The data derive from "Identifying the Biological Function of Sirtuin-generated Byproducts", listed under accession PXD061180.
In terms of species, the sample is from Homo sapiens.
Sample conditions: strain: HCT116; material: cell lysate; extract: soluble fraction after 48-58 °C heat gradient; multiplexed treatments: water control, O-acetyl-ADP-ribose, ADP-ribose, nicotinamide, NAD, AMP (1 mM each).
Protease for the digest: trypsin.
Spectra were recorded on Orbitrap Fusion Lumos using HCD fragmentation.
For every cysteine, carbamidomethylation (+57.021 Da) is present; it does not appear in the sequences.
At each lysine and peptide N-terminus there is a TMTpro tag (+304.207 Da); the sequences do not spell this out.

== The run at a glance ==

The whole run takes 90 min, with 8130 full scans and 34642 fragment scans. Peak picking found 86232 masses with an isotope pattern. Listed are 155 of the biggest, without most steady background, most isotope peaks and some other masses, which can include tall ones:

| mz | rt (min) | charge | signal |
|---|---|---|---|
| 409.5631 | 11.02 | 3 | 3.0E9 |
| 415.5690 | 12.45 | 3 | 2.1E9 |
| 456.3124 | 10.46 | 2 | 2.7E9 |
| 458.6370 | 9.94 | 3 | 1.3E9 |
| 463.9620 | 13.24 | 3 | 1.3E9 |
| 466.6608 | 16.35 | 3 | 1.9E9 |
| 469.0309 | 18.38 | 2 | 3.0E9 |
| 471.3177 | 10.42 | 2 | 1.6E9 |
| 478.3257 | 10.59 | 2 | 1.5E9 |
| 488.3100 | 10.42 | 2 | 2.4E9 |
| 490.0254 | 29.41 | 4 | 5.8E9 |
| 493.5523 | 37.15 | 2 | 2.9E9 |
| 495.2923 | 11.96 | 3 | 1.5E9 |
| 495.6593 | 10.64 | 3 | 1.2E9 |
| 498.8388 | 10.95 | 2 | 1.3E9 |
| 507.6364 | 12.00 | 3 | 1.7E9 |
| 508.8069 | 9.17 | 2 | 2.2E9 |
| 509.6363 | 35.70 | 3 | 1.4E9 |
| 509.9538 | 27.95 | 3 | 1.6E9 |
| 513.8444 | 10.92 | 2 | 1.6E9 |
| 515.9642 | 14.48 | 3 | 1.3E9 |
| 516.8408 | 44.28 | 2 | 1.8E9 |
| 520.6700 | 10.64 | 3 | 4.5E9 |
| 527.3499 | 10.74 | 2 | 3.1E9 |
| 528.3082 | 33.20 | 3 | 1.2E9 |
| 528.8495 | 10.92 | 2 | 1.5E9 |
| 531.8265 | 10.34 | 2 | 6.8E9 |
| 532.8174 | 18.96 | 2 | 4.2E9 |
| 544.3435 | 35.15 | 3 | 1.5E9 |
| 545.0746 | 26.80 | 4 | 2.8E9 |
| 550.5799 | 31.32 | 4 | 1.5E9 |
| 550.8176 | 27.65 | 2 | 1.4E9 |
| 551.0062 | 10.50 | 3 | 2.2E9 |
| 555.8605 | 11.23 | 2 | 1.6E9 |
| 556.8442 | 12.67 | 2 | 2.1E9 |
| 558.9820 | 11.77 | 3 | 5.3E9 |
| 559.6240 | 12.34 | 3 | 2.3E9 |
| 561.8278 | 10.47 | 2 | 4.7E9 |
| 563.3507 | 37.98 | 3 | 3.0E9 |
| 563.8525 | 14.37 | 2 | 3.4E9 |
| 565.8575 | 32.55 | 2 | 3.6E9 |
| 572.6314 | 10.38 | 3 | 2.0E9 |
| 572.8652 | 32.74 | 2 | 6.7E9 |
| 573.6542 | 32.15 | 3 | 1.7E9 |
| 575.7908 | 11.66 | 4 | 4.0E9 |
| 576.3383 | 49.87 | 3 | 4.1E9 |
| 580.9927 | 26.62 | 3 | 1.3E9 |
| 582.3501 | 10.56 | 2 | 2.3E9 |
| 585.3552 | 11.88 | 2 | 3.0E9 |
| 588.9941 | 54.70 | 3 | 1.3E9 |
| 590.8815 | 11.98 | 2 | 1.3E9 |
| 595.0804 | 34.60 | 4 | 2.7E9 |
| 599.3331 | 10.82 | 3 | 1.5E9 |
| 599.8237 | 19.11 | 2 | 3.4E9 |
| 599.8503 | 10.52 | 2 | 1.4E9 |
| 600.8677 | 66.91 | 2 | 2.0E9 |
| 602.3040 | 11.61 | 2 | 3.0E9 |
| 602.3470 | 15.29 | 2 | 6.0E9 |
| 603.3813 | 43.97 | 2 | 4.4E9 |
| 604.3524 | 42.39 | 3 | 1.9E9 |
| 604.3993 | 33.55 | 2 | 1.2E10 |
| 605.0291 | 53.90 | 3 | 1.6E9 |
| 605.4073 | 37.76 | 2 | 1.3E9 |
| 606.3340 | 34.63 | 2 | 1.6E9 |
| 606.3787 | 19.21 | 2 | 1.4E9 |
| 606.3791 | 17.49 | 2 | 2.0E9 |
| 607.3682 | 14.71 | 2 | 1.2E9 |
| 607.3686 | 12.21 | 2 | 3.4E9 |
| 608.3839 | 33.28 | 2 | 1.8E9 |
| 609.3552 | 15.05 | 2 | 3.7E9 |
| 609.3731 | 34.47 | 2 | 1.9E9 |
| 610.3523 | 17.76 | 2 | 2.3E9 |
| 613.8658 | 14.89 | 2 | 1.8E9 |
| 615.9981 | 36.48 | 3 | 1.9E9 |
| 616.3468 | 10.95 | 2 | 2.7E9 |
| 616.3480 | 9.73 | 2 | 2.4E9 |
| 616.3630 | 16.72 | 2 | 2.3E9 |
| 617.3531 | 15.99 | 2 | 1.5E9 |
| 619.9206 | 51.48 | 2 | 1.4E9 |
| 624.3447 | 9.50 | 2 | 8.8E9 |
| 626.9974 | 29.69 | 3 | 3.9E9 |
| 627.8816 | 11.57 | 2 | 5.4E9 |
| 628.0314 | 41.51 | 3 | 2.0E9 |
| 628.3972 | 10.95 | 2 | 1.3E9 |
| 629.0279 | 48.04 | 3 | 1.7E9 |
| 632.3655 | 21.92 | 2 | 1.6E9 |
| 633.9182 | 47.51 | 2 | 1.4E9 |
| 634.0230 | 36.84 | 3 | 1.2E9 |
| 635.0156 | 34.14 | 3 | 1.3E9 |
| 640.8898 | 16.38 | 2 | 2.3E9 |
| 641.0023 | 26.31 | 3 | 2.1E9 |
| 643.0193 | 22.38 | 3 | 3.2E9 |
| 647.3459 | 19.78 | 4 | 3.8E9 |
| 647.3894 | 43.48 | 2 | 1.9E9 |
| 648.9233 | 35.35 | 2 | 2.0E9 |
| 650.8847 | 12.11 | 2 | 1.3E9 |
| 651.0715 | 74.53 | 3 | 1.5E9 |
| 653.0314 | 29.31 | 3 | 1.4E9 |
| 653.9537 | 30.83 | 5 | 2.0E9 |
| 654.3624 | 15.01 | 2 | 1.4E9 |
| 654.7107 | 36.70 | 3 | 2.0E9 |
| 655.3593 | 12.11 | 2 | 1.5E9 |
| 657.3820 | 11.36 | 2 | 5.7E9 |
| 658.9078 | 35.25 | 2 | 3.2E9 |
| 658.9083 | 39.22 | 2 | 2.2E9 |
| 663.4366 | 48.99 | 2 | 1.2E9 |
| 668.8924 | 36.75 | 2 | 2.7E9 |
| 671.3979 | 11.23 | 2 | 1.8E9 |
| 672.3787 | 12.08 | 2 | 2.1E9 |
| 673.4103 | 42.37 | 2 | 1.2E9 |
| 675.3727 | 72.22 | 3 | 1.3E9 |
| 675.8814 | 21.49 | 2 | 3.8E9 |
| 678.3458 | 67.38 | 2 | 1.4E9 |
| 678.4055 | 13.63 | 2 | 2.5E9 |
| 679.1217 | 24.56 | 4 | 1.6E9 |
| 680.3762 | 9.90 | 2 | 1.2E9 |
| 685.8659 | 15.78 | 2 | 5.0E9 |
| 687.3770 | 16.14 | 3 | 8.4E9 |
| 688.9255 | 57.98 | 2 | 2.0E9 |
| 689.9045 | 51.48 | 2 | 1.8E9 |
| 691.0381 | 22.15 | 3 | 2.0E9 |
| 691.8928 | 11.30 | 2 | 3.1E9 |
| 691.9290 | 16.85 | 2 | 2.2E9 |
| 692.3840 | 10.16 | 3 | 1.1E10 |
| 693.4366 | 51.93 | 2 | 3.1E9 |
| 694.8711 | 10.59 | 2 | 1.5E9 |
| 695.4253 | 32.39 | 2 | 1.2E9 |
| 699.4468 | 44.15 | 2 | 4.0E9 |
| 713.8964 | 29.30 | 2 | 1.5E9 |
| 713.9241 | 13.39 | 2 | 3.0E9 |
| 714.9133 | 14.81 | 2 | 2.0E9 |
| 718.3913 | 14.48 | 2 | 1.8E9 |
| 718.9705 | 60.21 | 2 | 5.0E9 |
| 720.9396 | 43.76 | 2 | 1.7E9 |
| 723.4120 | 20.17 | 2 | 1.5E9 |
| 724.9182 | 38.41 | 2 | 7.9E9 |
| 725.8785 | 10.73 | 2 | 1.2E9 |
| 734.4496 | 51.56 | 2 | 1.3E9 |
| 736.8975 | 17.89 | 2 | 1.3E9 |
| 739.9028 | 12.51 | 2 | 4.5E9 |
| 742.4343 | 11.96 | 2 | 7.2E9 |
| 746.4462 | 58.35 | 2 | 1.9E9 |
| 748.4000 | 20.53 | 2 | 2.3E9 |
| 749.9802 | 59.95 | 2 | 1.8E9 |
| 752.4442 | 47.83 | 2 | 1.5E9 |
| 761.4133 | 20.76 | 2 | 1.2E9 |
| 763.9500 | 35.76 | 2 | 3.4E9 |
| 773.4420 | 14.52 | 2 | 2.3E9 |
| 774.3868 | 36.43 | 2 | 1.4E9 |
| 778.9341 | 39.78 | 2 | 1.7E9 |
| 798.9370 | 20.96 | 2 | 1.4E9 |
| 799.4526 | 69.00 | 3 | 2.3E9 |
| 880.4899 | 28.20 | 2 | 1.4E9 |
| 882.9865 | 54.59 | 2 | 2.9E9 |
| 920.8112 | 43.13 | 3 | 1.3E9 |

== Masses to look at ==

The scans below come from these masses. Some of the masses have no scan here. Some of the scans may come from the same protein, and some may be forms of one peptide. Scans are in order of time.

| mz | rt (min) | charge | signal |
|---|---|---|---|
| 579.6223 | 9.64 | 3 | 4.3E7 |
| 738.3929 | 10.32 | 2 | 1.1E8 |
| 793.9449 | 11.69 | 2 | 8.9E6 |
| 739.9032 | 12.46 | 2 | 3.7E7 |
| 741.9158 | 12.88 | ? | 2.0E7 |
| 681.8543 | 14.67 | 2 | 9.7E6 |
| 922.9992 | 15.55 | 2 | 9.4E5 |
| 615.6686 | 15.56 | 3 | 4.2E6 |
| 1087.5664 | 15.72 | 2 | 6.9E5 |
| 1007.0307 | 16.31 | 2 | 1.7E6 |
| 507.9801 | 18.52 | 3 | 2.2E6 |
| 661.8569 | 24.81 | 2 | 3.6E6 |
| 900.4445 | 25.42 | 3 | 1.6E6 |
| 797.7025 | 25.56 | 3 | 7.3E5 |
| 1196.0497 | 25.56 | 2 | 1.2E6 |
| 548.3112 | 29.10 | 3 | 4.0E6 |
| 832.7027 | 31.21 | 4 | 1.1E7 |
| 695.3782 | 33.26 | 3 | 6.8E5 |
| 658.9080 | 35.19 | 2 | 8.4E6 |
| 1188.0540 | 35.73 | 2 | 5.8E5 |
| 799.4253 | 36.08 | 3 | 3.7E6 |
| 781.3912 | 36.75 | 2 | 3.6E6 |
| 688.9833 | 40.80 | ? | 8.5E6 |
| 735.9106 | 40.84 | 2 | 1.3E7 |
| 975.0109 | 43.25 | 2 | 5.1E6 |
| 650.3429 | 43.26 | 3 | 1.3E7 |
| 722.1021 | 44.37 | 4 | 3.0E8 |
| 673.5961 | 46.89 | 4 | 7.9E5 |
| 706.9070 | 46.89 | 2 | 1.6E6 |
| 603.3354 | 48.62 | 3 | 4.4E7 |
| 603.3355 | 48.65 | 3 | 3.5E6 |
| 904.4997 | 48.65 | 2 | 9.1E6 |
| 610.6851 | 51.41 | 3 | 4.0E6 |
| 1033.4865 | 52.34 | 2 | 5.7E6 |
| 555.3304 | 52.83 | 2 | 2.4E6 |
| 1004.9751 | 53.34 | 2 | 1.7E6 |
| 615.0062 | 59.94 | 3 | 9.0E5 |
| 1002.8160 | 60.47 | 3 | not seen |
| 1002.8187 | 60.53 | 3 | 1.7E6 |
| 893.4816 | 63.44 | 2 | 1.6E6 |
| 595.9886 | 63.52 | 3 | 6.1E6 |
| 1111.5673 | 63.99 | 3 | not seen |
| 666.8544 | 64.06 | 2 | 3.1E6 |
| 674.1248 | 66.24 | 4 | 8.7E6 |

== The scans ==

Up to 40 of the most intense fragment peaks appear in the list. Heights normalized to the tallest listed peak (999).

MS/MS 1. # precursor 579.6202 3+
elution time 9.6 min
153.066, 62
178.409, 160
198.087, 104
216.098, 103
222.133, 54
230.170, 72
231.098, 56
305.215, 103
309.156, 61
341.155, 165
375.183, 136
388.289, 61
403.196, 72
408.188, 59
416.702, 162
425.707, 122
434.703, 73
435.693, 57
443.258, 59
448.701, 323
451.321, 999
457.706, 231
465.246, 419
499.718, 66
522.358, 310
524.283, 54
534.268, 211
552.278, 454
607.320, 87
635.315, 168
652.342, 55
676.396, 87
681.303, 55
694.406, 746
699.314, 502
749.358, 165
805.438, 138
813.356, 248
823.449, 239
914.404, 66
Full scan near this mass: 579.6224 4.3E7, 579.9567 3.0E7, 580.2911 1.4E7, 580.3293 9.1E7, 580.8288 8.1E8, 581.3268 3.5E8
Rank 1: CSM(+15.99)NTEDGAK
Estimated confidence: high, 99%
Could also be: none in contention
Ions assigned: 198.087 = internal-NT-H2O, 216.098 = internal-NT, 231.098 = internal-TE, 305.215 = tag ion, 451.321 = y1, 465.246 = b1, 522.358 = y2, 524.283 = a2, 534.268 = b2-H2O, 552.278 = b2, 635.315 = b3-CH4SO, 676.396 = y4-H2O, 681.303 = b3-H2O, 694.406 = y4, 699.314 = b3, 749.358 = b4-CH4SO, 805.438 = y5-H2O, 813.356 = b4, 823.449 = y5, 914.404 = b5

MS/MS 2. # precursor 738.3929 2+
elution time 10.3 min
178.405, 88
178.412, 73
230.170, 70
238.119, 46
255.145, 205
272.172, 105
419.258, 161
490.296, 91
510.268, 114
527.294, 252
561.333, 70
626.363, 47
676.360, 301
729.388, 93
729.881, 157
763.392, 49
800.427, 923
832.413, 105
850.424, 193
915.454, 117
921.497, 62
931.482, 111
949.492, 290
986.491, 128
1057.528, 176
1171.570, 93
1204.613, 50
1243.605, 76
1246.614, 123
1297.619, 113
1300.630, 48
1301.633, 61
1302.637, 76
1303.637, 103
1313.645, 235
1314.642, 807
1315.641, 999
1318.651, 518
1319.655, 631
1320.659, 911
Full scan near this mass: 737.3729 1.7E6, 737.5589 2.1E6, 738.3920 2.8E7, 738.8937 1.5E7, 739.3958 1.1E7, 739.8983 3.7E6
Rank 1: NAADSSVPSAPR
Estimated confidence: high, 99%
Could also be: none in contention
Ions assigned: 255.145 = y2-NH3, 272.172 = y2, 419.258 = b1, 490.296 = b2, 510.268 = y5-NH3, 527.294 = y5, 561.333 = b3, 626.363 = y6, 676.360 = b4, 729.388 = precursor-H2O++, 729.881 = precursor-NH3++, 763.392 = b5, 800.427 = y8, 832.413 = b6-H2O, 850.424 = b6, 915.454 = y9, 921.497 = a7, 931.482 = b7-H2O, 949.492 = b7, 986.491 = y10, 1057.528 = y11, 1204.613 = b10

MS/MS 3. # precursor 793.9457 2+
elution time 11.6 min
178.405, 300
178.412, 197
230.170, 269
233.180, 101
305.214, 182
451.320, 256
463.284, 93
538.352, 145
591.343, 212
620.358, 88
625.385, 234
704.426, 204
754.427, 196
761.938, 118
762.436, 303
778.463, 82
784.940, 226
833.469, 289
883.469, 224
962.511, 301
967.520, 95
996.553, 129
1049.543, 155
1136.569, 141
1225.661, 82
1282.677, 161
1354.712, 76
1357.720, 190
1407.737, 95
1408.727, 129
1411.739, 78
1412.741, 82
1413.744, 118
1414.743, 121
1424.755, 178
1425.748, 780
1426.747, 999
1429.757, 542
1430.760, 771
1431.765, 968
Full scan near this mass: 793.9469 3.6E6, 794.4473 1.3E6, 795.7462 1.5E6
Rank 1: GTQLEESSK
Estimated confidence: high, 99%
Could also be: none in contention
Ions assigned: 305.214 = tag ion, 451.320 = y1, 463.284 = b2, 538.352 = y2, 591.343 = b3, 625.385 = y3, 704.426 = b4, 754.427 = y4, 784.940 = precursor-H2O++, 833.469 = b5, 883.469 = y5, 962.511 = b6, 996.553 = y6, 1049.543 = b7, 1136.569 = b8, 1225.661 = y8

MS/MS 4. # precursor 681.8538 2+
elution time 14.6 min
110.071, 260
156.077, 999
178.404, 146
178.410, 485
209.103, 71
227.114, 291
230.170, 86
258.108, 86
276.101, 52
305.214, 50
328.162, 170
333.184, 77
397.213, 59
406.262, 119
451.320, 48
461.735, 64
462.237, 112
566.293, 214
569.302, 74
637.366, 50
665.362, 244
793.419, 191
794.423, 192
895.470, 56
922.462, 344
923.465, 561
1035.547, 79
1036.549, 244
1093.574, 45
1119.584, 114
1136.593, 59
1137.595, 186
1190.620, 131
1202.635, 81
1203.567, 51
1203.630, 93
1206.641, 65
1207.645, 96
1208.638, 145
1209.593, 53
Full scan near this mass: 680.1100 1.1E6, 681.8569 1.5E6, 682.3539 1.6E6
Rank 1: TCVQEITAH
Estimated confidence: high, 99%
Could also be: none in contention
Ions assigned: 110.071 = Imm-H, 156.077 = y1, 209.103 = y2-H2O, 227.114 = y2, 258.108 = internal-QE, 305.214 = tag ion, 328.162 = y3, 406.262 = b1, 566.293 = b2, 637.366 = a3, 665.362 = b3, 793.419 = b4, 794.423 = b4 M+1, 922.462 = b5, 1035.547 = b6, 1136.593 = b7

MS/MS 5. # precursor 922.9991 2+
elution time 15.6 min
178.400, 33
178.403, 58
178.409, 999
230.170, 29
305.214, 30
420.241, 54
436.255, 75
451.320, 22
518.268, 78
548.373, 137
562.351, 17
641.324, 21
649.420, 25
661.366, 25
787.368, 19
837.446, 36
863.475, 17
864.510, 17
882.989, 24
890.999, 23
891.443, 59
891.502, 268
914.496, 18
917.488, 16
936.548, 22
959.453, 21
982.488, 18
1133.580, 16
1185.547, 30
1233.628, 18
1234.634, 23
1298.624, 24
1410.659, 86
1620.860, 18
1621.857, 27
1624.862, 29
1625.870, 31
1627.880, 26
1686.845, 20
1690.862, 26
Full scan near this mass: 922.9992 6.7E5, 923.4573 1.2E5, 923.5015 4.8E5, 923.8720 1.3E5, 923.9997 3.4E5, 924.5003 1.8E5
Rank 1: DM(+15.99)ITEASQTPK
Estimated confidence: fairly high, 90%
Could also be: none in contention
Ions assigned: 305.214 = tag ion, 420.241 = b1, 451.320 = y1, 548.373 = y2, 649.420 = y3, 864.510 = y5, 890.999 = precursor-CH4SO++, 917.488 = b6-CH4SO, 1233.628 = b9-CH4SO, 1234.634 = b9-CH4SO M+1
Looks chimeric with: MPGAPETAPGDGAGASR (2+), giving 518.268 = y6, 661.366 = b4, 787.368 = y9, 959.453 = y11, 1185.547 = y13, 1410.659 = y16

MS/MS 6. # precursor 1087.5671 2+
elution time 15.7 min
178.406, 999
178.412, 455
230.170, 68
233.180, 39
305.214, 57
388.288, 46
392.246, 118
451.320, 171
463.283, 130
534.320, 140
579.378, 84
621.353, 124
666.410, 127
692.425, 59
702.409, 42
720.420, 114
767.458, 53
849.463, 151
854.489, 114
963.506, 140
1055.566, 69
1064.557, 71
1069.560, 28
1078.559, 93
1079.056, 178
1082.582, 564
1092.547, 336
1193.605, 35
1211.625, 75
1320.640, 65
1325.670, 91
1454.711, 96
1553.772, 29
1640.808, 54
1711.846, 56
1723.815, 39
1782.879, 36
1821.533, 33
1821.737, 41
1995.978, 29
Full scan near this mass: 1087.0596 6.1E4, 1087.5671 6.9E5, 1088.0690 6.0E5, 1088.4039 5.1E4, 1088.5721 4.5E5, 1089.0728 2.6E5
Rank 1: SAASVENEPMSTSQK
Estimated confidence: high, 99%
Could also be: none in contention
Ions assigned: 305.214 = tag ion, 392.246 = b1, 451.320 = y1, 463.283 = b2, 534.320 = b3, 579.378 = y2, 621.353 = b4, 666.410 = y3, 692.425 = a5, 702.409 = b5-H2O, 720.420 = b5, 767.458 = y4, 849.463 = b6, 854.489 = y5, 963.506 = b7, 1064.557 = a8, 1078.559 = precursor-H2O++, 1079.056 = precursor-NH3++, 1082.582 = y7, 1092.547 = b8, 1193.605 = y8-H2O, 1211.625 = y8, 1320.640 = b10, 1325.670 = y9, 1454.711 = y10, 1553.772 = y11, 1640.808 = y12, 1711.846 = y13, 1723.815 = b14, 1782.879 = y14

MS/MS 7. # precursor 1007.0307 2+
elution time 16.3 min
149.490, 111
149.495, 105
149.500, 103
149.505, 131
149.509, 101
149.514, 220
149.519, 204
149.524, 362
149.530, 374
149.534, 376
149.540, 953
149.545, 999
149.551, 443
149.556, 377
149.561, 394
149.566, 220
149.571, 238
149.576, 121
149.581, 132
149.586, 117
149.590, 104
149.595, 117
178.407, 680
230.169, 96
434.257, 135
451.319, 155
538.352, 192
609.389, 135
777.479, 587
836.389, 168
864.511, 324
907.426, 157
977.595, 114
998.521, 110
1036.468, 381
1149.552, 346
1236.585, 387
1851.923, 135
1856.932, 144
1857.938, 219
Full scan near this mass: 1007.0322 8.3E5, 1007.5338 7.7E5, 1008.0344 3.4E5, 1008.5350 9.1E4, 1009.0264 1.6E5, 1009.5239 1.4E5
Rank 1: ENCQAELSPAASK
Estimated confidence: high, 99%
Could also be: none in contention
Ions assigned: 434.257 = b1, 451.319 = y1, 538.352 = y2, 609.389 = y3, 777.479 = y5, 836.389 = b4, 864.511 = y6, 907.426 = b5, 977.595 = y7, 998.521 = precursor-NH3++, 1036.468 = b6, 1149.552 = b7, 1236.585 = b8

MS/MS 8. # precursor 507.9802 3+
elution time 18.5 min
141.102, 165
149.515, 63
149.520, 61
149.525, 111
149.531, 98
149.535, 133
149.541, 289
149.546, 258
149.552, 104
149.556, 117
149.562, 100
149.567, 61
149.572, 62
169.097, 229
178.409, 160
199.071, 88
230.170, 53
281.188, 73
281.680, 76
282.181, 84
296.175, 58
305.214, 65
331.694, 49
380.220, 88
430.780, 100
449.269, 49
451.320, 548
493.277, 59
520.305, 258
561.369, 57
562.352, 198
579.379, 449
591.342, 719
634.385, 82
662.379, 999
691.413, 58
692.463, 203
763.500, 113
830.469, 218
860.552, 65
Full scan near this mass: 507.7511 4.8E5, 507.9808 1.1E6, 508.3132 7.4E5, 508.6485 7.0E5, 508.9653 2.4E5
Rank 1: GSAAAPALQK
Estimated confidence: high, 99%
Could also be: none in contention
Ions assigned: 141.102 = internal-AP-CO, 169.097 = internal-AP, 281.680 = y2-NH3++, 282.181 = internal-PAL, 305.214 = tag ion, 430.780 = y5++, 449.269 = b2, 451.320 = y1, 520.305 = b3, 561.369 = y2-H2O, 562.352 = y2-NH3, 579.379 = y2, 591.342 = b4, 634.385 = a5, 662.379 = b5, 692.463 = y3, 763.500 = y4, 830.469 = b7, 860.552 = y5

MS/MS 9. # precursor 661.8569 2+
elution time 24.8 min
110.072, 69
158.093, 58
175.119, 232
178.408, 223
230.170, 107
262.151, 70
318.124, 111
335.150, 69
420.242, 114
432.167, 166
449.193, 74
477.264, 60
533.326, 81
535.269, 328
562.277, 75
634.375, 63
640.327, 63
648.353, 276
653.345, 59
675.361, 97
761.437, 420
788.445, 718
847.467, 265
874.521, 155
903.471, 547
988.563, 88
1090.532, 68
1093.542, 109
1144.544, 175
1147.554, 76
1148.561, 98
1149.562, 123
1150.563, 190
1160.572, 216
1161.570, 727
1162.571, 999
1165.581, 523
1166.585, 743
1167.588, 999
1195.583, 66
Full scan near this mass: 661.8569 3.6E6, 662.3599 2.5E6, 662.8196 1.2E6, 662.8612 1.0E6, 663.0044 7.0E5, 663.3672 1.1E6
Rank 1: DDILINCR
Estimated confidence: high, 99%
Could also be: none in contention
Ions assigned: 158.093 = y1-NH3, 175.119 = y1, 318.124 = y2-NH3, 335.150 = y2, 420.242 = b1, 432.167 = y3-NH3, 449.193 = y3, 535.269 = b2, 562.277 = y4, 648.353 = b3, 653.345 = precursor-NH3++, 675.361 = y5, 761.437 = b4, 788.445 = y6, 874.521 = b5, 903.471 = y7, 988.563 = b6

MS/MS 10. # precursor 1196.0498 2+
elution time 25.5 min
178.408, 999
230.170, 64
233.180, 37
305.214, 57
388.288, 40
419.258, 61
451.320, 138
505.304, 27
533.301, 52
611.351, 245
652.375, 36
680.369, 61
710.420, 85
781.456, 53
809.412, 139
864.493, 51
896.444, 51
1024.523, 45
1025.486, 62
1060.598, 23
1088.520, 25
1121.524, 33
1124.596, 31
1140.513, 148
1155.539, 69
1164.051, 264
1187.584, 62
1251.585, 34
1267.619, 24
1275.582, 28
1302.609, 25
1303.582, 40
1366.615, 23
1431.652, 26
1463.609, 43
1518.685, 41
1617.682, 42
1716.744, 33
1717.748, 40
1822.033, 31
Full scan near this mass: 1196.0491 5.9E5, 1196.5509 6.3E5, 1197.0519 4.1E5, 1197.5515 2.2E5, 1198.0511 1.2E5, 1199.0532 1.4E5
Rank 1: NNFESEDYCM(+15.99)AVCK
Estimated confidence: high, 99%
Could also be: none in contention
Ions assigned: 305.214 = tag ion, 419.258 = b1, 451.320 = y1, 505.304 = a2, 533.301 = b2, 611.351 = y2, 652.375 = a3, 680.369 = b3, 710.420 = y3, 781.456 = y4, 809.412 = b4, 864.493 = y5-CH4SO, 896.444 = b5, 1024.523 = y6-CH4SO, 1025.486 = b6, 1088.520 = y6, 1140.513 = b7, 1164.051 = precursor-CH4SO++, 1187.584 = y7-CH4SO, 1251.585 = y7, 1275.582 = a8, 1302.609 = y8-CH4SO, 1303.582 = b8, 1366.615 = y8, 1431.652 = y9-CH4SO, 1463.609 = b9, 1518.685 = y10-CH4SO, 1617.682 = b11-CH4SO, 1716.744 = b12-CH4SO, 1717.748 = b12-CH4SO M+1

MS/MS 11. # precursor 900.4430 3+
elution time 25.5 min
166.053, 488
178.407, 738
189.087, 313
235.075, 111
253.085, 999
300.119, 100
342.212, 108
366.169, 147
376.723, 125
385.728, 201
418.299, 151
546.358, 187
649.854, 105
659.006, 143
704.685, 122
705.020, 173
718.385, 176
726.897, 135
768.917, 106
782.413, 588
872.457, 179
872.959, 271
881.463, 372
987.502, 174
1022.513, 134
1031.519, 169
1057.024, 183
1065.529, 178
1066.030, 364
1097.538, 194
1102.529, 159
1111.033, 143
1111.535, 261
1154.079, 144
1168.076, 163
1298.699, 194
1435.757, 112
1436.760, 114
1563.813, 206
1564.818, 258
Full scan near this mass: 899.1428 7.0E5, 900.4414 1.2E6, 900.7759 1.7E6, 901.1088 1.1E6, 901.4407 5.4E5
Rank 1: IQHSITAQDHQPTPDSCIISM(+15.99)
Estimated confidence: high, 99%
Could also be: none in contention
Ions assigned: 166.053 = y1, 189.087 = y2-CH4SO, 235.075 = y2-H2O, 253.085 = y2, 300.119 = internal-PDS, 342.212 = b3++, 366.169 = y3, 376.723 = b4-H2O++, 385.728 = b4++, 418.299 = b1, 546.358 = b2, 649.854 = b9++, 718.385 = b10++, 782.413 = b11++, 872.457 = b13-H2O++, 872.959 = b13-H2O++ M+1, 881.463 = b13++, 987.502 = b15++, 1022.513 = b16-NH3++, 1102.529 = b17-NH3++, 1111.033 = b17++, 1111.535 = b17++ M+1, 1298.699 = b9, 1435.757 = b10, 1436.760 = b10 M+1, 1563.813 = b11, 1564.818 = b11 M+1

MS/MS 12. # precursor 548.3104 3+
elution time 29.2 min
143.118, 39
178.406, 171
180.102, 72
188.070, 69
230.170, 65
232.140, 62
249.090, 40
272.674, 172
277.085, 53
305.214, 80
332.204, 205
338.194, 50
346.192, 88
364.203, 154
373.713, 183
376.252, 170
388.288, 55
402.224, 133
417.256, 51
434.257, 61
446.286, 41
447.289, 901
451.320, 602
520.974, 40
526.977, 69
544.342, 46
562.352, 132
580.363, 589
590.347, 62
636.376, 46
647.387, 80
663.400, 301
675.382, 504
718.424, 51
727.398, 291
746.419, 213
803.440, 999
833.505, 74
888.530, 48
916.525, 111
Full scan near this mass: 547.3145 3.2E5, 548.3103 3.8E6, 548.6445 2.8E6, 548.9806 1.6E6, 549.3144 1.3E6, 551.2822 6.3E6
Rank 1: AAPMAGLM(+15.99)EK
Estimated confidence: high, 99%
Could also be: none in contention
Ions assigned: 249.090 = internal-M(+15.99)E-CO, 277.085 = internal-M(+15.99)E, 305.214 = tag ion, 332.204 = y3-CH4SO++, 364.203 = y3++, 376.252 = b1, 447.289 = b2, 451.320 = y1, 526.977 = precursor-CH4SO+++, 544.342 = b3, 562.352 = y2-H2O, 580.363 = y2, 647.387 = a4, 663.400 = y3-CH4SO, 675.382 = b4, 718.424 = a5, 727.398 = y3, 746.419 = b5, 803.440 = b6, 833.505 = y5-CH4SO, 888.530 = a7, 916.525 = b7

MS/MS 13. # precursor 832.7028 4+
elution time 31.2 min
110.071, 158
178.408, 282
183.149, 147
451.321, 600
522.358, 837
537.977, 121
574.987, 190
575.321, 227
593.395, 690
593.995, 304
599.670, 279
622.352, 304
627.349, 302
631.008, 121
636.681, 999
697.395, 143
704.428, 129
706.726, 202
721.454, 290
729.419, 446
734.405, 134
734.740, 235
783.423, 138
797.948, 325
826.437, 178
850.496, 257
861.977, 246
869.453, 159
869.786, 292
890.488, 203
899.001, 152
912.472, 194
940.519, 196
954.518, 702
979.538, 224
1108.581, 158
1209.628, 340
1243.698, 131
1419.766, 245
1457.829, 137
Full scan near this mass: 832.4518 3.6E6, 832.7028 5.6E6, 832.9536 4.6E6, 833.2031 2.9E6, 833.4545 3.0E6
Rank 1: VTRPQELDLTHQGQPITEEEQAAK at M+1
Estimated confidence: high, 99%
Could also be: none in contention
Ions assigned: 110.071 = Imm-H, 451.321 = y1, 522.358 = y2, 574.987 = b12+++, 575.321 = b12+++ M+1, 593.395 = y3, 593.995 = b13+++, 622.352 = b8++, 636.681 = b14+++, 704.428 = y4-NH3, 706.726 = b16+++, 721.454 = y4, 729.419 = b10++, 783.423 = b18+++, 797.948 = b11++, 826.437 = b19+++, 850.496 = y5, 861.977 = b12++, 869.453 = b20+++, 869.786 = b20+++ M+1, 890.488 = b13++, 954.518 = b14++, 979.538 = y6, 1108.581 = y7, 1209.628 = y8, 1243.698 = b8, 1419.766 = y10, 1457.829 = b10

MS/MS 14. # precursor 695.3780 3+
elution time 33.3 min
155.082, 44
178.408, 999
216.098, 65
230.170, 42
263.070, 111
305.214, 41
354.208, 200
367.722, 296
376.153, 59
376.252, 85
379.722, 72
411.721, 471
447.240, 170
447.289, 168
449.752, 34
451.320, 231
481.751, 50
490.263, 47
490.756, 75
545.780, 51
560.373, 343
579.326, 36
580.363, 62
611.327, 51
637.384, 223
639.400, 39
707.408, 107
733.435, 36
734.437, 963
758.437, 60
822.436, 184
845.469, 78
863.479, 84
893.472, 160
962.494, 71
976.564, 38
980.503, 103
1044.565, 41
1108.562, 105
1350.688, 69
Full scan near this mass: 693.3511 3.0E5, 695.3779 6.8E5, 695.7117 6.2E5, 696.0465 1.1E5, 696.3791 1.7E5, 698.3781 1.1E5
Rank 1: AALM(+15.99)DASQLEPGEK
Estimated confidence: high, 99%
Could also be: none in contention
Ions assigned: 155.082 = internal-PG, 216.098 = internal-SQ, 263.070 = internal-M(+15.99)D, 305.214 = tag ion, 367.722 = y4++, 376.153 = internal-LM(+15.99)D, 376.252 = b1, 447.289 = b2, 451.320 = y1, 560.373 = b3, 580.363 = y2, 637.384 = y3, 707.408 = b4, 734.437 = y4, 758.437 = b5-CH4SO, 822.436 = b5, 845.469 = y5-H2O, 863.479 = y5, 893.472 = b6, 962.494 = b7-H2O, 976.564 = y6, 980.503 = b7, 1044.565 = b8-CH4SO, 1108.562 = b8, 1350.688 = b10

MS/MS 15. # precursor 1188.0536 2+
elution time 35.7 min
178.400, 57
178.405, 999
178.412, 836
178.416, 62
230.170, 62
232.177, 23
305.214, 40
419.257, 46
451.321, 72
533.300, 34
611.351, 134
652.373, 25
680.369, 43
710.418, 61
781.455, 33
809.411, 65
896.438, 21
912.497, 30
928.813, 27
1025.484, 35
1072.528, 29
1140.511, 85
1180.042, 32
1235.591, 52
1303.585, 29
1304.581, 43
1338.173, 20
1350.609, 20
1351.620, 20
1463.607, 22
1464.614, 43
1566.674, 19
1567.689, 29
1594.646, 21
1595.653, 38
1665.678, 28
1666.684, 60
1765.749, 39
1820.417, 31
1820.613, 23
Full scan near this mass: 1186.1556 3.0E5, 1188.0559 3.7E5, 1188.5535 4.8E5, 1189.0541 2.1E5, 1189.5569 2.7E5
Relative to scan 10, this peptide measures about 15.99 Da lighter. The peaks in common include that scan's b6, b7, b8, b9, y1, y2, y3 and y4. Moved by the same mass: scan 10's y6 to 1072.528, y7 to 1235.591, y8 to 1350.609.
Rank 1: NNFESEDYCMAVCK
Estimated confidence: high, 99%
Could also be: none in contention
Ions assigned: 305.214 = tag ion, 419.257 = b1, 451.321 = y1, 533.300 = b2, 611.351 = y2, 652.373 = a3, 680.369 = b3, 710.418 = y3, 781.455 = y4, 809.411 = b4, 896.438 = b5, 912.497 = y5, 1025.484 = b6, 1072.528 = y6, 1140.511 = b7, 1235.591 = y7, 1303.585 = b8, 1304.581 = b8 M+1, 1350.609 = y8, 1351.620 = y8 M+1, 1463.607 = b9, 1594.646 = b10, 1595.653 = b10 M+1, 1665.678 = b11

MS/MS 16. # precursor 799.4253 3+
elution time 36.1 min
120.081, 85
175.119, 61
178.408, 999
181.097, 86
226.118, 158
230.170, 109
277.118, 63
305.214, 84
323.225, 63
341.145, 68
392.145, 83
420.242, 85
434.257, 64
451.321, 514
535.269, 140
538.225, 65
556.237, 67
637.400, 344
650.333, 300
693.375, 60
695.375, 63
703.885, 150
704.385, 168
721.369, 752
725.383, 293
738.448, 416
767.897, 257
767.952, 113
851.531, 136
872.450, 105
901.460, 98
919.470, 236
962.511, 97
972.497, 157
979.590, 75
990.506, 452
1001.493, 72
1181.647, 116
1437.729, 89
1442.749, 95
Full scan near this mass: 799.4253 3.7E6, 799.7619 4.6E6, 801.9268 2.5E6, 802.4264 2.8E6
Rank 1: DTEAPTAPQN(+0.98)SQLTWK
Estimated confidence: fairly high, 85%
Could also be: none in contention
Ions assigned: 226.118 = internal-PQ, 305.214 = tag ion, 341.145 = internal-PQN(+0.98), 420.242 = b1, 451.321 = y1, 556.237 = internal-PQN(+0.98)SQ, 637.400 = y2, 650.333 = b3, 693.375 = a4, 695.375 = y9-NH3++, 703.885 = y9++, 704.385 = y9++ M+1, 721.369 = b4, 738.448 = y3, 851.531 = y4, 901.460 = b6-H2O, 919.470 = b6, 962.511 = a7, 972.497 = b7-H2O, 979.590 = y5, 990.506 = b7, 1181.647 = y7

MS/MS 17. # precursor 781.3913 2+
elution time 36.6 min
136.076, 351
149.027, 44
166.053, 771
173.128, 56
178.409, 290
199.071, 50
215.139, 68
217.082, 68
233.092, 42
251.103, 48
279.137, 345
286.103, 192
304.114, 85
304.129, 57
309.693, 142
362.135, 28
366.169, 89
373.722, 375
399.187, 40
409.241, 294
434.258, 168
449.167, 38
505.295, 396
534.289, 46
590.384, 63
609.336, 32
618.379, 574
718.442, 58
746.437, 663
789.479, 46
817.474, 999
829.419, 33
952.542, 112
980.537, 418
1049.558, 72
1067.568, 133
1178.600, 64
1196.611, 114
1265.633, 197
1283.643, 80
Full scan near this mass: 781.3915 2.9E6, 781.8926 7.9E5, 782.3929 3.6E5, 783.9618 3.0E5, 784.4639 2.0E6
Rank 1: EAIQAYSESLM(+15.99)
Estimated confidence: high, 99%
Could also be: none in contention
Ions assigned: 136.076 = Imm-Y, 166.053 = y1, 199.071 = internal-SE-H2O, 215.139 = y2-CH4SO, 217.082 = internal-SE, 233.092 = internal-YS-H2O, 251.103 = internal-YS, 279.137 = y2, 286.103 = internal-SES-H2O, 304.114 = internal-SES, 366.169 = y3, 434.258 = b1, 505.295 = b2, 590.384 = a3, 618.379 = b3, 718.442 = a4, 746.437 = b4, 789.479 = a5, 817.474 = b5, 952.542 = a6, 980.537 = b6, 1049.558 = b7-H2O, 1067.568 = b7, 1178.600 = b8-H2O, 1196.611 = b8, 1265.633 = b9-H2O, 1283.643 = b9

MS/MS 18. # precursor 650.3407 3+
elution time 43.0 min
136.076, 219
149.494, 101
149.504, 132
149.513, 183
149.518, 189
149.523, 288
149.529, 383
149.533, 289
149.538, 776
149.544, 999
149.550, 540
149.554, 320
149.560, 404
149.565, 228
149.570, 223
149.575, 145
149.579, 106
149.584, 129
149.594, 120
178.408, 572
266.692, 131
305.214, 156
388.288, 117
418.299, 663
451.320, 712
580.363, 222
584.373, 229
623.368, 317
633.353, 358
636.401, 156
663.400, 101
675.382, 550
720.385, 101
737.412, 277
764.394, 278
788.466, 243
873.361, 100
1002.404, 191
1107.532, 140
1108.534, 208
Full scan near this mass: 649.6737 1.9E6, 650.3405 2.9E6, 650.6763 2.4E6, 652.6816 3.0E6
Rank 1: LPCICTYNGDK
Estimated confidence: high, 99%
Could also be: none in contention
Ions assigned: 136.076 = Imm-Y, 305.214 = tag ion, 418.299 = b1, 451.320 = y1, 623.368 = y3, 675.382 = b3, 720.385 = y4-NH3, 737.412 = y4, 788.466 = b4

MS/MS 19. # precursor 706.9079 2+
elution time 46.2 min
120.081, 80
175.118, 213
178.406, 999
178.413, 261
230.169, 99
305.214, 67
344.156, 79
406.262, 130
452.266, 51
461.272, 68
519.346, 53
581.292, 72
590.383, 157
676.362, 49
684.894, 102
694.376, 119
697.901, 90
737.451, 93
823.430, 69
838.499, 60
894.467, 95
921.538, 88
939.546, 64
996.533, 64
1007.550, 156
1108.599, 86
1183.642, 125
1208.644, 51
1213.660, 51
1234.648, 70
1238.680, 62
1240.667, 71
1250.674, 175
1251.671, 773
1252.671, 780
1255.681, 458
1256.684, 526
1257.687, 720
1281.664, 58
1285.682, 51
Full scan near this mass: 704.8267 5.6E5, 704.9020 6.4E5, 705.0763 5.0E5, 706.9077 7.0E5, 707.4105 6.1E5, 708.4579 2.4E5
Rank 1: TLAFTTLGER
Estimated confidence: high, 99%
Could also be: none in contention
Ions assigned: 120.081 = Imm-F, 175.118 = y1, 305.214 = tag ion, 344.156 = y3-NH3, 406.262 = b1, 519.346 = b2, 590.383 = b3, 676.362 = y6, 697.901 = precursor-H2O++, 737.451 = b4, 823.430 = y7, 838.499 = b5, 894.467 = y8, 921.538 = b6-H2O, 939.546 = b6, 1007.550 = y9

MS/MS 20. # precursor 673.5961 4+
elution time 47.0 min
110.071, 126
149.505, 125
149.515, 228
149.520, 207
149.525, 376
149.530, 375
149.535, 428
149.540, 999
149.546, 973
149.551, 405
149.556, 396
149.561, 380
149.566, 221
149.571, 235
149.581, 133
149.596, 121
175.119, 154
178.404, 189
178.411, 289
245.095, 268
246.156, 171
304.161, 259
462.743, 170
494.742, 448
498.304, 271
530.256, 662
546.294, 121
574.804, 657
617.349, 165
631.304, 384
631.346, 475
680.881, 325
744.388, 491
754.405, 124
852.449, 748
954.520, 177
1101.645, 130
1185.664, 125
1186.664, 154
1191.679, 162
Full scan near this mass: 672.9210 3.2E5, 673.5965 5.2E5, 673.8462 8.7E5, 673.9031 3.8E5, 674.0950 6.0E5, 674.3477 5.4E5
Rank 1: QYGTISHGIVEVDPM(+15.99)LTPEER
Estimated confidence: high, 99%
Could also be: none in contention
Ions assigned: 110.071 = Imm-H, 175.119 = y1, 245.095 = internal-PM(+15.99), 304.161 = y2, 462.743 = y8-CH4SO++, 494.742 = y8++, 530.256 = y4, 546.294 = b7++, 574.804 = b8++, 631.304 = y5, 631.346 = b9++, 680.881 = b10++, 744.388 = y6, 754.405 = b4, 852.449 = b13++, 954.520 = b6

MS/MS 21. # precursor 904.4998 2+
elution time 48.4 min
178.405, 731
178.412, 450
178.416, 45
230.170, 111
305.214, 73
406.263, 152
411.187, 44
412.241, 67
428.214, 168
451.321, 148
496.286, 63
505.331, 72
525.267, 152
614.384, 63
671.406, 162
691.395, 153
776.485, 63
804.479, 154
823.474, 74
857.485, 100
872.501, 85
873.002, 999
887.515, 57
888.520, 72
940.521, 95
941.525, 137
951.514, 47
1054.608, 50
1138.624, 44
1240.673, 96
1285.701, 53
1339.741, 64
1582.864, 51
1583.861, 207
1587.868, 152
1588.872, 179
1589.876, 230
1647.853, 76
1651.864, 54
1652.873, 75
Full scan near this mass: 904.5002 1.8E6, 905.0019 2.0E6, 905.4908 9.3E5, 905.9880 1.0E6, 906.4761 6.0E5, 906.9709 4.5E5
Rank 1: TVGEIM(+15.99)WGYK
Estimated confidence: high, 99%
Could also be: none in contention
Ions assigned: 305.214 = tag ion, 406.263 = b1, 451.321 = y1, 505.331 = b2, 614.384 = y2, 671.406 = y3, 691.395 = b4, 776.485 = a5, 804.479 = b5, 857.485 = y4, 872.501 = precursor-CH4SO++, 887.515 = b6-CH4SO, 940.521 = y5-CH4SO, 951.514 = b6

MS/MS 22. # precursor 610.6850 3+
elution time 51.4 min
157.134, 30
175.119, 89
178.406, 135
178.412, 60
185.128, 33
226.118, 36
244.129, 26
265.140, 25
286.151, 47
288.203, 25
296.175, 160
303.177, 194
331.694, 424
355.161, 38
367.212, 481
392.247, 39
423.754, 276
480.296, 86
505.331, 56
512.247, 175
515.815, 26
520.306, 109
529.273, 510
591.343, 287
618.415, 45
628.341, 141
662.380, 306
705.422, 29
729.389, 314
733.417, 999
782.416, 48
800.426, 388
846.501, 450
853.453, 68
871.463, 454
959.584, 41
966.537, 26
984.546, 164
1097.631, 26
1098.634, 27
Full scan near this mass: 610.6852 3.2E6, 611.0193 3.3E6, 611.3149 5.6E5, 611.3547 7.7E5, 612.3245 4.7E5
Rank 1: SQAAALLAATVPEQR
Estimated confidence: high, 99%
Could also be: none in contention
Ions assigned: 157.134 = internal-AL-CO, 175.119 = y1, 185.128 = internal-AL, 226.118 = internal-AAT-H2O, 244.129 = internal-AAT, 265.140 = y4++, 286.151 = y2-NH3, 303.177 = y2, 355.161 = internal-PEQ, 392.247 = b1, 512.247 = y4-NH3, 520.306 = b2, 529.273 = y4, 591.343 = b3, 628.341 = y5, 662.380 = b4, 705.422 = a5, 729.389 = y6, 733.417 = b5, 782.416 = y7-H2O, 800.426 = y7, 846.501 = b6, 853.453 = y8-H2O, 871.463 = y8, 959.584 = b7, 966.537 = y9-H2O, 984.546 = y9, 1097.631 = y10, 1098.634 = y10 M+1

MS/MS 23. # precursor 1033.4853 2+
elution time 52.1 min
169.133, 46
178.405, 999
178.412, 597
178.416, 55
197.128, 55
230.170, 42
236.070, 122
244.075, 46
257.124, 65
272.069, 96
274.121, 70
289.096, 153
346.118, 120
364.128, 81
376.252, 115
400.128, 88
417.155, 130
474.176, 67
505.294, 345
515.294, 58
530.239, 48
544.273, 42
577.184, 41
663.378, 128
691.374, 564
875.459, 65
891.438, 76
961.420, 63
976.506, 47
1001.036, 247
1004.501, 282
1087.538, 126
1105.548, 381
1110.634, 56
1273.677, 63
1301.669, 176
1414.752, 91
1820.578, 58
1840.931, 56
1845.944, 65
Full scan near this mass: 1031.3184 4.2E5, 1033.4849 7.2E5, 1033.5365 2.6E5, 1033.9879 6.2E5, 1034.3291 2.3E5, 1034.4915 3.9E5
Rank 1: AEWPSETPVLCQQCG
Estimated confidence: high, 99%
Could also be: none in contention
Ions assigned: 169.133 = internal-PV-CO, 197.128 = internal-PV, 236.070 = y2, 257.124 = internal-QQ, 274.121 = internal-LC, 289.096 = internal-CQ, 346.118 = y3-H2O, 364.128 = y3, 376.252 = b1, 417.155 = internal-CQQ, 474.176 = y4-H2O, 505.294 = b2, 530.239 = internal-LCQQ, 577.184 = internal-CQQC, 663.378 = a3, 691.374 = b3, 875.459 = b5, 961.420 = y8, 976.506 = a6, 1004.501 = b6, 1087.538 = b7-H2O, 1105.548 = b7, 1273.677 = a9, 1301.669 = b9, 1414.752 = b10

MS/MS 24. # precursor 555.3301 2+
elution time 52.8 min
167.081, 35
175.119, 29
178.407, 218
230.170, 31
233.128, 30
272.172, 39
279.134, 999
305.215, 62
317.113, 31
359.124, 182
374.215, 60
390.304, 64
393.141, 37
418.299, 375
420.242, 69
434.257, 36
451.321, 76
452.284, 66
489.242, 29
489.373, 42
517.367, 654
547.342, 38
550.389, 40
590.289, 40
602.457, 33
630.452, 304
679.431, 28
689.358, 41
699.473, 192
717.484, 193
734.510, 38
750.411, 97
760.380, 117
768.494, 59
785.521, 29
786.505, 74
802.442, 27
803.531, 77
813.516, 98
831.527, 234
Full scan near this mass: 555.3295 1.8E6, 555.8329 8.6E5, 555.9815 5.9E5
Rank 1: LVISNPY
Estimated confidence: fairly high, 95%
Could also be: none in contention
Ions assigned: 279.134 = y2, 305.215 = tag ion, 390.304 = a1, 418.299 = b1, 489.373 = a2, 517.367 = b2, 602.457 = a3, 630.452 = b3, 699.473 = b4-H2O, 717.484 = b4, 803.531 = a5, 813.516 = b5-H2O, 831.527 = b5

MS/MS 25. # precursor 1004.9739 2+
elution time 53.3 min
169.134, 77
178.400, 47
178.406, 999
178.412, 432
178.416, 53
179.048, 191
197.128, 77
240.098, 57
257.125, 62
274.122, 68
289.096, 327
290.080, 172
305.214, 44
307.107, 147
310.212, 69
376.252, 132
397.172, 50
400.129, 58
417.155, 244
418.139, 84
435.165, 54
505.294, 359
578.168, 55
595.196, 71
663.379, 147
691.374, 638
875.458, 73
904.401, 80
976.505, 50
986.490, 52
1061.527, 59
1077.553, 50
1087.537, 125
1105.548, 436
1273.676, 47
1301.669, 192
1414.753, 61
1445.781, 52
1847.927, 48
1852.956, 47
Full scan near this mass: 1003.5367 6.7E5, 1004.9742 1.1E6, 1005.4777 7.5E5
Compared with scan 23, this peptide measures about 57.02 Da lighter. The peaks in common include that scan's b1, b2, b3, b5, b7, b9 and b10. Moved by the same mass: that scan's y2 to 179.048 (y1 here), y3 to 307.107 (y2 here), y8 to 904.401 (y7 here).
Rank 1: AEWPSETPVLCQQC
Estimated confidence: high, 99%
Could also be: none in contention
Ions assigned: 169.134 = internal-PV-CO, 179.048 = y1, 197.128 = internal-PV, 257.125 = internal-QQ, 274.122 = internal-LC, 289.096 = y2-H2O, 290.080 = y2-NH3, 305.214 = tag ion, 307.107 = y2, 310.212 = internal-PVL, 376.252 = b1, 417.155 = y3-H2O, 418.139 = y3-NH3, 435.165 = y3, 505.294 = b2, 578.168 = y4-NH3, 595.196 = y4, 663.379 = a3, 691.374 = b3, 875.458 = b5, 904.401 = y7, 986.490 = b6-H2O, 1077.553 = a7, 1087.537 = b7-H2O, 1105.548 = b7, 1273.676 = a9, 1301.669 = b9, 1414.753 = b10

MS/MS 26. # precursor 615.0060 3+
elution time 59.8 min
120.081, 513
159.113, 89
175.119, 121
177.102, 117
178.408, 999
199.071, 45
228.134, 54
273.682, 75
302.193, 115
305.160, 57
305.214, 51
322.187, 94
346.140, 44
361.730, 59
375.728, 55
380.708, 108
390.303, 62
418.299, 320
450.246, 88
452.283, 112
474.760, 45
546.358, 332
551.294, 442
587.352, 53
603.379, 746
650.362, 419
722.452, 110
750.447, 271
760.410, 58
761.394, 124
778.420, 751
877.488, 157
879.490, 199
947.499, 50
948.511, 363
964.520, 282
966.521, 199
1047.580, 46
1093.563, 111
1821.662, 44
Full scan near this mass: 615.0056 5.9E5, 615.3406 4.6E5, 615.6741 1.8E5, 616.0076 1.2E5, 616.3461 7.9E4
Rank 1: IQGFESVQVTQFR
Estimated confidence: high, 99%
Could also be: none in contention
Ions assigned: 120.081 = Imm-F, 175.119 = y1, 228.134 = internal-VQ, 305.160 = y2-NH3, 305.214 = tag ion, 322.187 = y2, 380.708 = y6-H2O++, 390.303 = a1, 418.299 = b1, 450.246 = y3, 546.358 = b2, 551.294 = y4, 603.379 = b3, 650.362 = y5, 722.452 = a4, 750.447 = b4, 760.410 = y6-H2O, 761.394 = y6-NH3, 778.420 = y6, 877.488 = y7, 879.490 = b5, 947.499 = y8-NH3, 948.511 = b6-H2O, 964.520 = y8, 966.521 = b6, 1047.580 = b7-H2O, 1093.563 = y9

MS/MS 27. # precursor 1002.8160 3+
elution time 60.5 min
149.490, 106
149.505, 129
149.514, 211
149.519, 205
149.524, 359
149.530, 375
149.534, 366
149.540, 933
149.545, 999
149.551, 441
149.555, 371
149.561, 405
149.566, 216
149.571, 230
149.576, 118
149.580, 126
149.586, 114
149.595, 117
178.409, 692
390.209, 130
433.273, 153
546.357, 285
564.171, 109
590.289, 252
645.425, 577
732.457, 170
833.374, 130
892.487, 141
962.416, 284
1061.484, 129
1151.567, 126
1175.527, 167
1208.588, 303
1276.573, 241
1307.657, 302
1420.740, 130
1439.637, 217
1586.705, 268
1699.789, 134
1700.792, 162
Rank 1: QIVSCSGDGVIFYTNVEQDAETNR
Estimated confidence: high, 99%
Could also be: none in contention
Ions assigned: 390.209 = y3, 433.273 = b1, 546.357 = b2, 590.289 = y5, 645.425 = b3, 732.457 = b4, 833.374 = y7, 892.487 = b5, 962.416 = y8, 1061.484 = y9, 1151.567 = b8, 1175.527 = y10, 1208.588 = b9, 1276.573 = y11, 1307.657 = b10, 1420.740 = b11, 1439.637 = y12, 1586.705 = y13, 1699.789 = y14, 1700.792 = y14 M+1

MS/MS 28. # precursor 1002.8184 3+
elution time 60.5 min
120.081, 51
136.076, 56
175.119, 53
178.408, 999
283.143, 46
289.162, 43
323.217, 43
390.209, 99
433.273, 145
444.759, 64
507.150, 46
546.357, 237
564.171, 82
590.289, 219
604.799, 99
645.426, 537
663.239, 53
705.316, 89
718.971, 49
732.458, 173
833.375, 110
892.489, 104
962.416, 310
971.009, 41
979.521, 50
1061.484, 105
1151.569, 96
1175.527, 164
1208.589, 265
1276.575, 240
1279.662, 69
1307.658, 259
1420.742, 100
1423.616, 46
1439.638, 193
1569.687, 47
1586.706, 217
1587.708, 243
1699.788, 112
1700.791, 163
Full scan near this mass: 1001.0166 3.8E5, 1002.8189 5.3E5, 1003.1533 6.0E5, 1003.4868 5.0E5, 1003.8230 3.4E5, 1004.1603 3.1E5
The same precursor as scan 27 and at about the same time. The peaks in common include that scan's y7, y8, y9, y10, y11, y12, y13 and y14.
Rank 1: QIVSCSGDGVIFYTNVEQDAETNR
Estimated confidence: high, 99%
Could also be: none in contention
Ions assigned: 120.081 = Imm-F, 136.076 = Imm-Y, 175.119 = y1, 289.162 = y2, 390.209 = y3, 433.273 = b1, 546.357 = b2, 590.289 = y5, 645.426 = b3, 705.316 = y6, 732.458 = b4, 833.375 = y7, 892.489 = b5, 962.416 = y8, 979.521 = b6, 1061.484 = y9, 1151.569 = b8, 1175.527 = y10, 1208.589 = b9, 1276.575 = y11, 1279.662 = a10, 1307.658 = b10, 1420.742 = b11, 1439.638 = y12, 1569.687 = y13-NH3, 1586.706 = y13, 1587.708 = y13 M+1, 1699.788 = y14, 1700.791 = y14 M+1

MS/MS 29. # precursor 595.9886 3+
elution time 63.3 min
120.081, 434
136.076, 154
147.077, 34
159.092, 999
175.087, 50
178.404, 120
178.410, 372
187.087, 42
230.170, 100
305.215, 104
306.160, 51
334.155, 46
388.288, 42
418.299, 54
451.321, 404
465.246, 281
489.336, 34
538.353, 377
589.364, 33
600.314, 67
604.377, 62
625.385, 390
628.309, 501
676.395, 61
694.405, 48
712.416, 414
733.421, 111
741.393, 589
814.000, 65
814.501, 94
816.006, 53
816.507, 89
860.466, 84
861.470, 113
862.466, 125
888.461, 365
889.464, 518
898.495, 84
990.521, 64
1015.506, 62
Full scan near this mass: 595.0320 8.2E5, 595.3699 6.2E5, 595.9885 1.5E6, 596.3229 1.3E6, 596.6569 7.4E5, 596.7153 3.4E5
Rank 1: CYLFWSSSK
Estimated confidence: high, 99%
Could also be: none in contention
Ions assigned: 120.081 = Imm-F, 136.076 = Imm-Y, 159.092 = Imm-W, 305.215 = tag ion, 306.160 = internal-FW-CO, 334.155 = internal-FW, 451.321 = y1, 465.246 = b1, 538.353 = y2, 600.314 = a2, 625.385 = y3, 628.309 = b2, 694.405 = y4-H2O, 712.416 = y4, 741.393 = b3, 860.466 = a4, 888.461 = b4, 898.495 = y5

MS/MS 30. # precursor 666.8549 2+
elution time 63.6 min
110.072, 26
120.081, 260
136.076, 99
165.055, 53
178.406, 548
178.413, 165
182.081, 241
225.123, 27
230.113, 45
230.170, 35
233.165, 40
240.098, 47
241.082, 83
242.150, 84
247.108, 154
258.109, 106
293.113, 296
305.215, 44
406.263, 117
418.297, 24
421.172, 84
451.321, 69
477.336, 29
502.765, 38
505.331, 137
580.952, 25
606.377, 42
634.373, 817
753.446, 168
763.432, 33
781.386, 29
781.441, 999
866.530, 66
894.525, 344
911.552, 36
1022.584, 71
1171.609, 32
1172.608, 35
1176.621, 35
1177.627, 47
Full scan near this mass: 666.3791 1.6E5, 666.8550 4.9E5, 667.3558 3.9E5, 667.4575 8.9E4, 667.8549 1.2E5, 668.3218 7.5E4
Rank 1: TVEFLQEY
Estimated confidence: high, 99%
Could also be: none in contention
Ions assigned: 120.081 = Imm-F, 136.076 = Imm-Y, 182.081 = y1, 230.113 = internal-QE-CO, 240.098 = internal-QE-H2O, 242.150 = internal-LQ, 258.109 = internal-QE, 293.113 = y2-H2O, 305.215 = tag ion, 406.263 = b1, 421.172 = y3-H2O, 477.336 = a2, 505.331 = b2, 606.377 = a3, 634.373 = b3, 753.446 = a4, 763.432 = b4-H2O, 781.441 = b4, 866.530 = a5, 894.525 = b5, 1022.584 = b6

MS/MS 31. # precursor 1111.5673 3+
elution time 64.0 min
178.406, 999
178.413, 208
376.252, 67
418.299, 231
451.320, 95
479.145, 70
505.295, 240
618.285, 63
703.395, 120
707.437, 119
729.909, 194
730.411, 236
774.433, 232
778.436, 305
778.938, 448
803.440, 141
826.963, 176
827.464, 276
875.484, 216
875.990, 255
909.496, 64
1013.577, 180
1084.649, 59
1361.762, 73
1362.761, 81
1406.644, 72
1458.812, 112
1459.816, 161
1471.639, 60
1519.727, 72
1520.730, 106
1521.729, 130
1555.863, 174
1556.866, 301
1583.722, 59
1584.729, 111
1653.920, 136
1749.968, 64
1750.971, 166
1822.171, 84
Rank 1: AEPTATM(+15.99)DDM(+15.99)ALPPPPPELLSDQQK
Estimated confidence: high, 99%
Could also be: none in contention
Ions assigned: 376.252 = b1, 451.320 = y1, 479.145 = internal-TM(+15.99)DD, 505.295 = b2, 703.395 = b4, 707.437 = y3, 729.909 = y10++, 730.411 = y10++ M+1, 774.433 = b5, 778.436 = y11++, 778.938 = y11++ M+1, 826.963 = y12++, 827.464 = y12++ M+1, 875.484 = b6, 909.496 = y5, 1361.762 = y9, 1362.761 = y9 M+1, 1406.644 = b11-CH4SO, 1458.812 = y10, 1459.816 = y10 M+1, 1519.727 = b12-CH4SO, 1520.730 = b12-CH4SO M+1, 1521.729 = b12-CH4SO M+2, 1555.863 = y11, 1556.866 = y11 M+1, 1583.722 = b12, 1584.729 = b12 M+1, 1749.968 = y13

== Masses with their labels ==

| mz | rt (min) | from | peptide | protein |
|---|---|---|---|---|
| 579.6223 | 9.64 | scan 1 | CSM(+15.99)NTEDGAK | UBE2O |
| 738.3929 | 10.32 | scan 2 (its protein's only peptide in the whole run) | NAADSSVPSAPR | SPINT2 (rests on one peptide) |
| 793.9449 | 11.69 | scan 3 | GTQLEESSK | RAPH1 |
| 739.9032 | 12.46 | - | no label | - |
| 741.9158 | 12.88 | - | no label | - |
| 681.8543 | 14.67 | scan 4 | TCVQEITAH | STRN3 (or a close relative) |
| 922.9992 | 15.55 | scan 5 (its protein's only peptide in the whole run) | DM(+15.99)ITEASQTPK | MRPL58 (rests on one peptide) |
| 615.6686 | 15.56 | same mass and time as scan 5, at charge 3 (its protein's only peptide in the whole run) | DM(+15.99)ITEASQTPK | MRPL58 (rests on one peptide) |
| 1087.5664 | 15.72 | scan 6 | SAASVENEPMSTSQK | CRYBG3 |
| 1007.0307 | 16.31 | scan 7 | ENCQAELSPAASK | CRYBG3 |
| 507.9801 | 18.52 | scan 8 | GSAAAPALQK | WARS2 |
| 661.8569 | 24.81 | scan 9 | DDILINCR | DCAF6 |
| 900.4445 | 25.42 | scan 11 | IQHSITAQDHQPTPDSCIISM(+15.99) | NUTF2 |
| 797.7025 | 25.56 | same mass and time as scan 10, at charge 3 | NNFESEDYCM(+15.99)AVCK | APLP2 |
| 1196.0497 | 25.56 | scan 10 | NNFESEDYCM(+15.99)AVCK | APLP2 |
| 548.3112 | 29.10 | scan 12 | AAPMAGLM(+15.99)EK | UBE2O |
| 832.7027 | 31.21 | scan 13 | VTRPQELDLTHQGQPITEEEQAAK at M+1 | RAPH1 |
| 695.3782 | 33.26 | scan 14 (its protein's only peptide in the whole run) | AALM(+15.99)DASQLEPGEK | HPS3 (rests on one peptide) |
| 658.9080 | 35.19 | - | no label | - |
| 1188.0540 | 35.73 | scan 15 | NNFESEDYCMAVCK | APLP2 |
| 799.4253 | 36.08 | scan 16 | DTEAPTAPQN(+0.98)SQLTWK | STRN3 |
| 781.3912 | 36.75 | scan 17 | EAIQAYSESLM(+15.99) | SCARB1 (or a close relative) |
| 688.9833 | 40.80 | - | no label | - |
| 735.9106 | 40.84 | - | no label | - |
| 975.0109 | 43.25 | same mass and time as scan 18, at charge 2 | LPCICTYNGDK | STRN3 |
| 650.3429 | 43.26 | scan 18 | LPCICTYNGDK | STRN3 |
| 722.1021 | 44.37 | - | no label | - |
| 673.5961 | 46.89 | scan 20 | QYGTISHGIVEVDPM(+15.99)LTPEER | APLP2 |
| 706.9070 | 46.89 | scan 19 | TLAFTTLGER | SCARB1 (or a close relative) |
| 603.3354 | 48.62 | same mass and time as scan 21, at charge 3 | TVGEIM(+15.99)WGYK | SCARB1 (or a close relative) |
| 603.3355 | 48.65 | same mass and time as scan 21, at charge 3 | TVGEIM(+15.99)WGYK | SCARB1 (or a close relative) |
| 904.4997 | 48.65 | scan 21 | TVGEIM(+15.99)WGYK | SCARB1 (or a close relative) |
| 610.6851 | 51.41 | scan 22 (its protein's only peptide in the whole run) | SQAAALLAATVPEQR | DEPDC5 (rests on one peptide) |
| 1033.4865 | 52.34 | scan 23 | AEWPSETPVLCQQCG | UBE2O |
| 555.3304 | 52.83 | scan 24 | LVISNPY | DCAF6 |
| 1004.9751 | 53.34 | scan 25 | AEWPSETPVLCQQC | UBE2O |
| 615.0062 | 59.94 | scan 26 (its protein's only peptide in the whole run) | IQGFESVQVTQFR | ADGRF1 (rests on one peptide) |
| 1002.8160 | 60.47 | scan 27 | QIVSCSGDGVIFYTNVEQDAETNR | DCAF6 |
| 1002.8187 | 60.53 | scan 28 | QIVSCSGDGVIFYTNVEQDAETNR | DCAF6 |
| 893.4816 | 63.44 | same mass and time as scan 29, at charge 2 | CYLFWSSSK | SCARB1 (or a close relative) |
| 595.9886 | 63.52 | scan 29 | CYLFWSSSK | SCARB1 (or a close relative) |
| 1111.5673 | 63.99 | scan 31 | AEPTATM(+15.99)DDM(+15.99)ALPPPPPELLSDQQK | RAPH1 |
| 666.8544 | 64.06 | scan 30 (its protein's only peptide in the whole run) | TVEFLQEY | AKAP8 (rests on one peptide) |
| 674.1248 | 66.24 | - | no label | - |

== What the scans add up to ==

- Scans 1, 12, 23 and 25: 4 peptides of (E3-independent) E2 ubiquitin-conjugating enzyme (UBE2O, Q9C0C9). These scans cover residues 230-239, 792-801 and 900-914 of its 1292 residues.
- Scans 3, 13 and 31: 3 peptides of Ras-associated and pleckstrin homology domains-containing protein 1 (RAPH1, Q70E73). These scans cover residues 227-250, 584-592 and 1191-1215 of its 1250 residues.
- Scans 4, 16 and 18: 3 peptides of Striatin-3 (STRN3, Q13033). These scans cover residues 158-173, 619-629 and 756-764 of its 797 residues. 1 of the peptides could also come from a close relative.
- Scans 6 and 7: 2 peptides of Very large A-kinase anchor protein (CRYBG3, Q68DQ2). These scans cover residues 47-61 and 905-917 of its 2970 residues.
- Scans 9, 24, 27 and 28: 3 peptides of DDB1- and CUL4-associated factor 6 (DCAF6, Q58WW2). These scans cover residues 75-81, 110-133 and 184-191 of its 860 residues.
- Scans 10, 15 and 20: 2 peptides of Amyloid beta precursor like protein 2 (APLP2, Q06481). These scans cover residues 348-361 and 720-740 of its 763 residues.
- Scans 17, 19, 21 and 29: 4 peptides of Isoform 1 of Scavenger receptor class B member 1 (SCARB1, Q8WTV0-2). These scans cover residues 160-169, 175-184, 470-478 and 485-495 of its 509 residues. Each could also come from a close relative.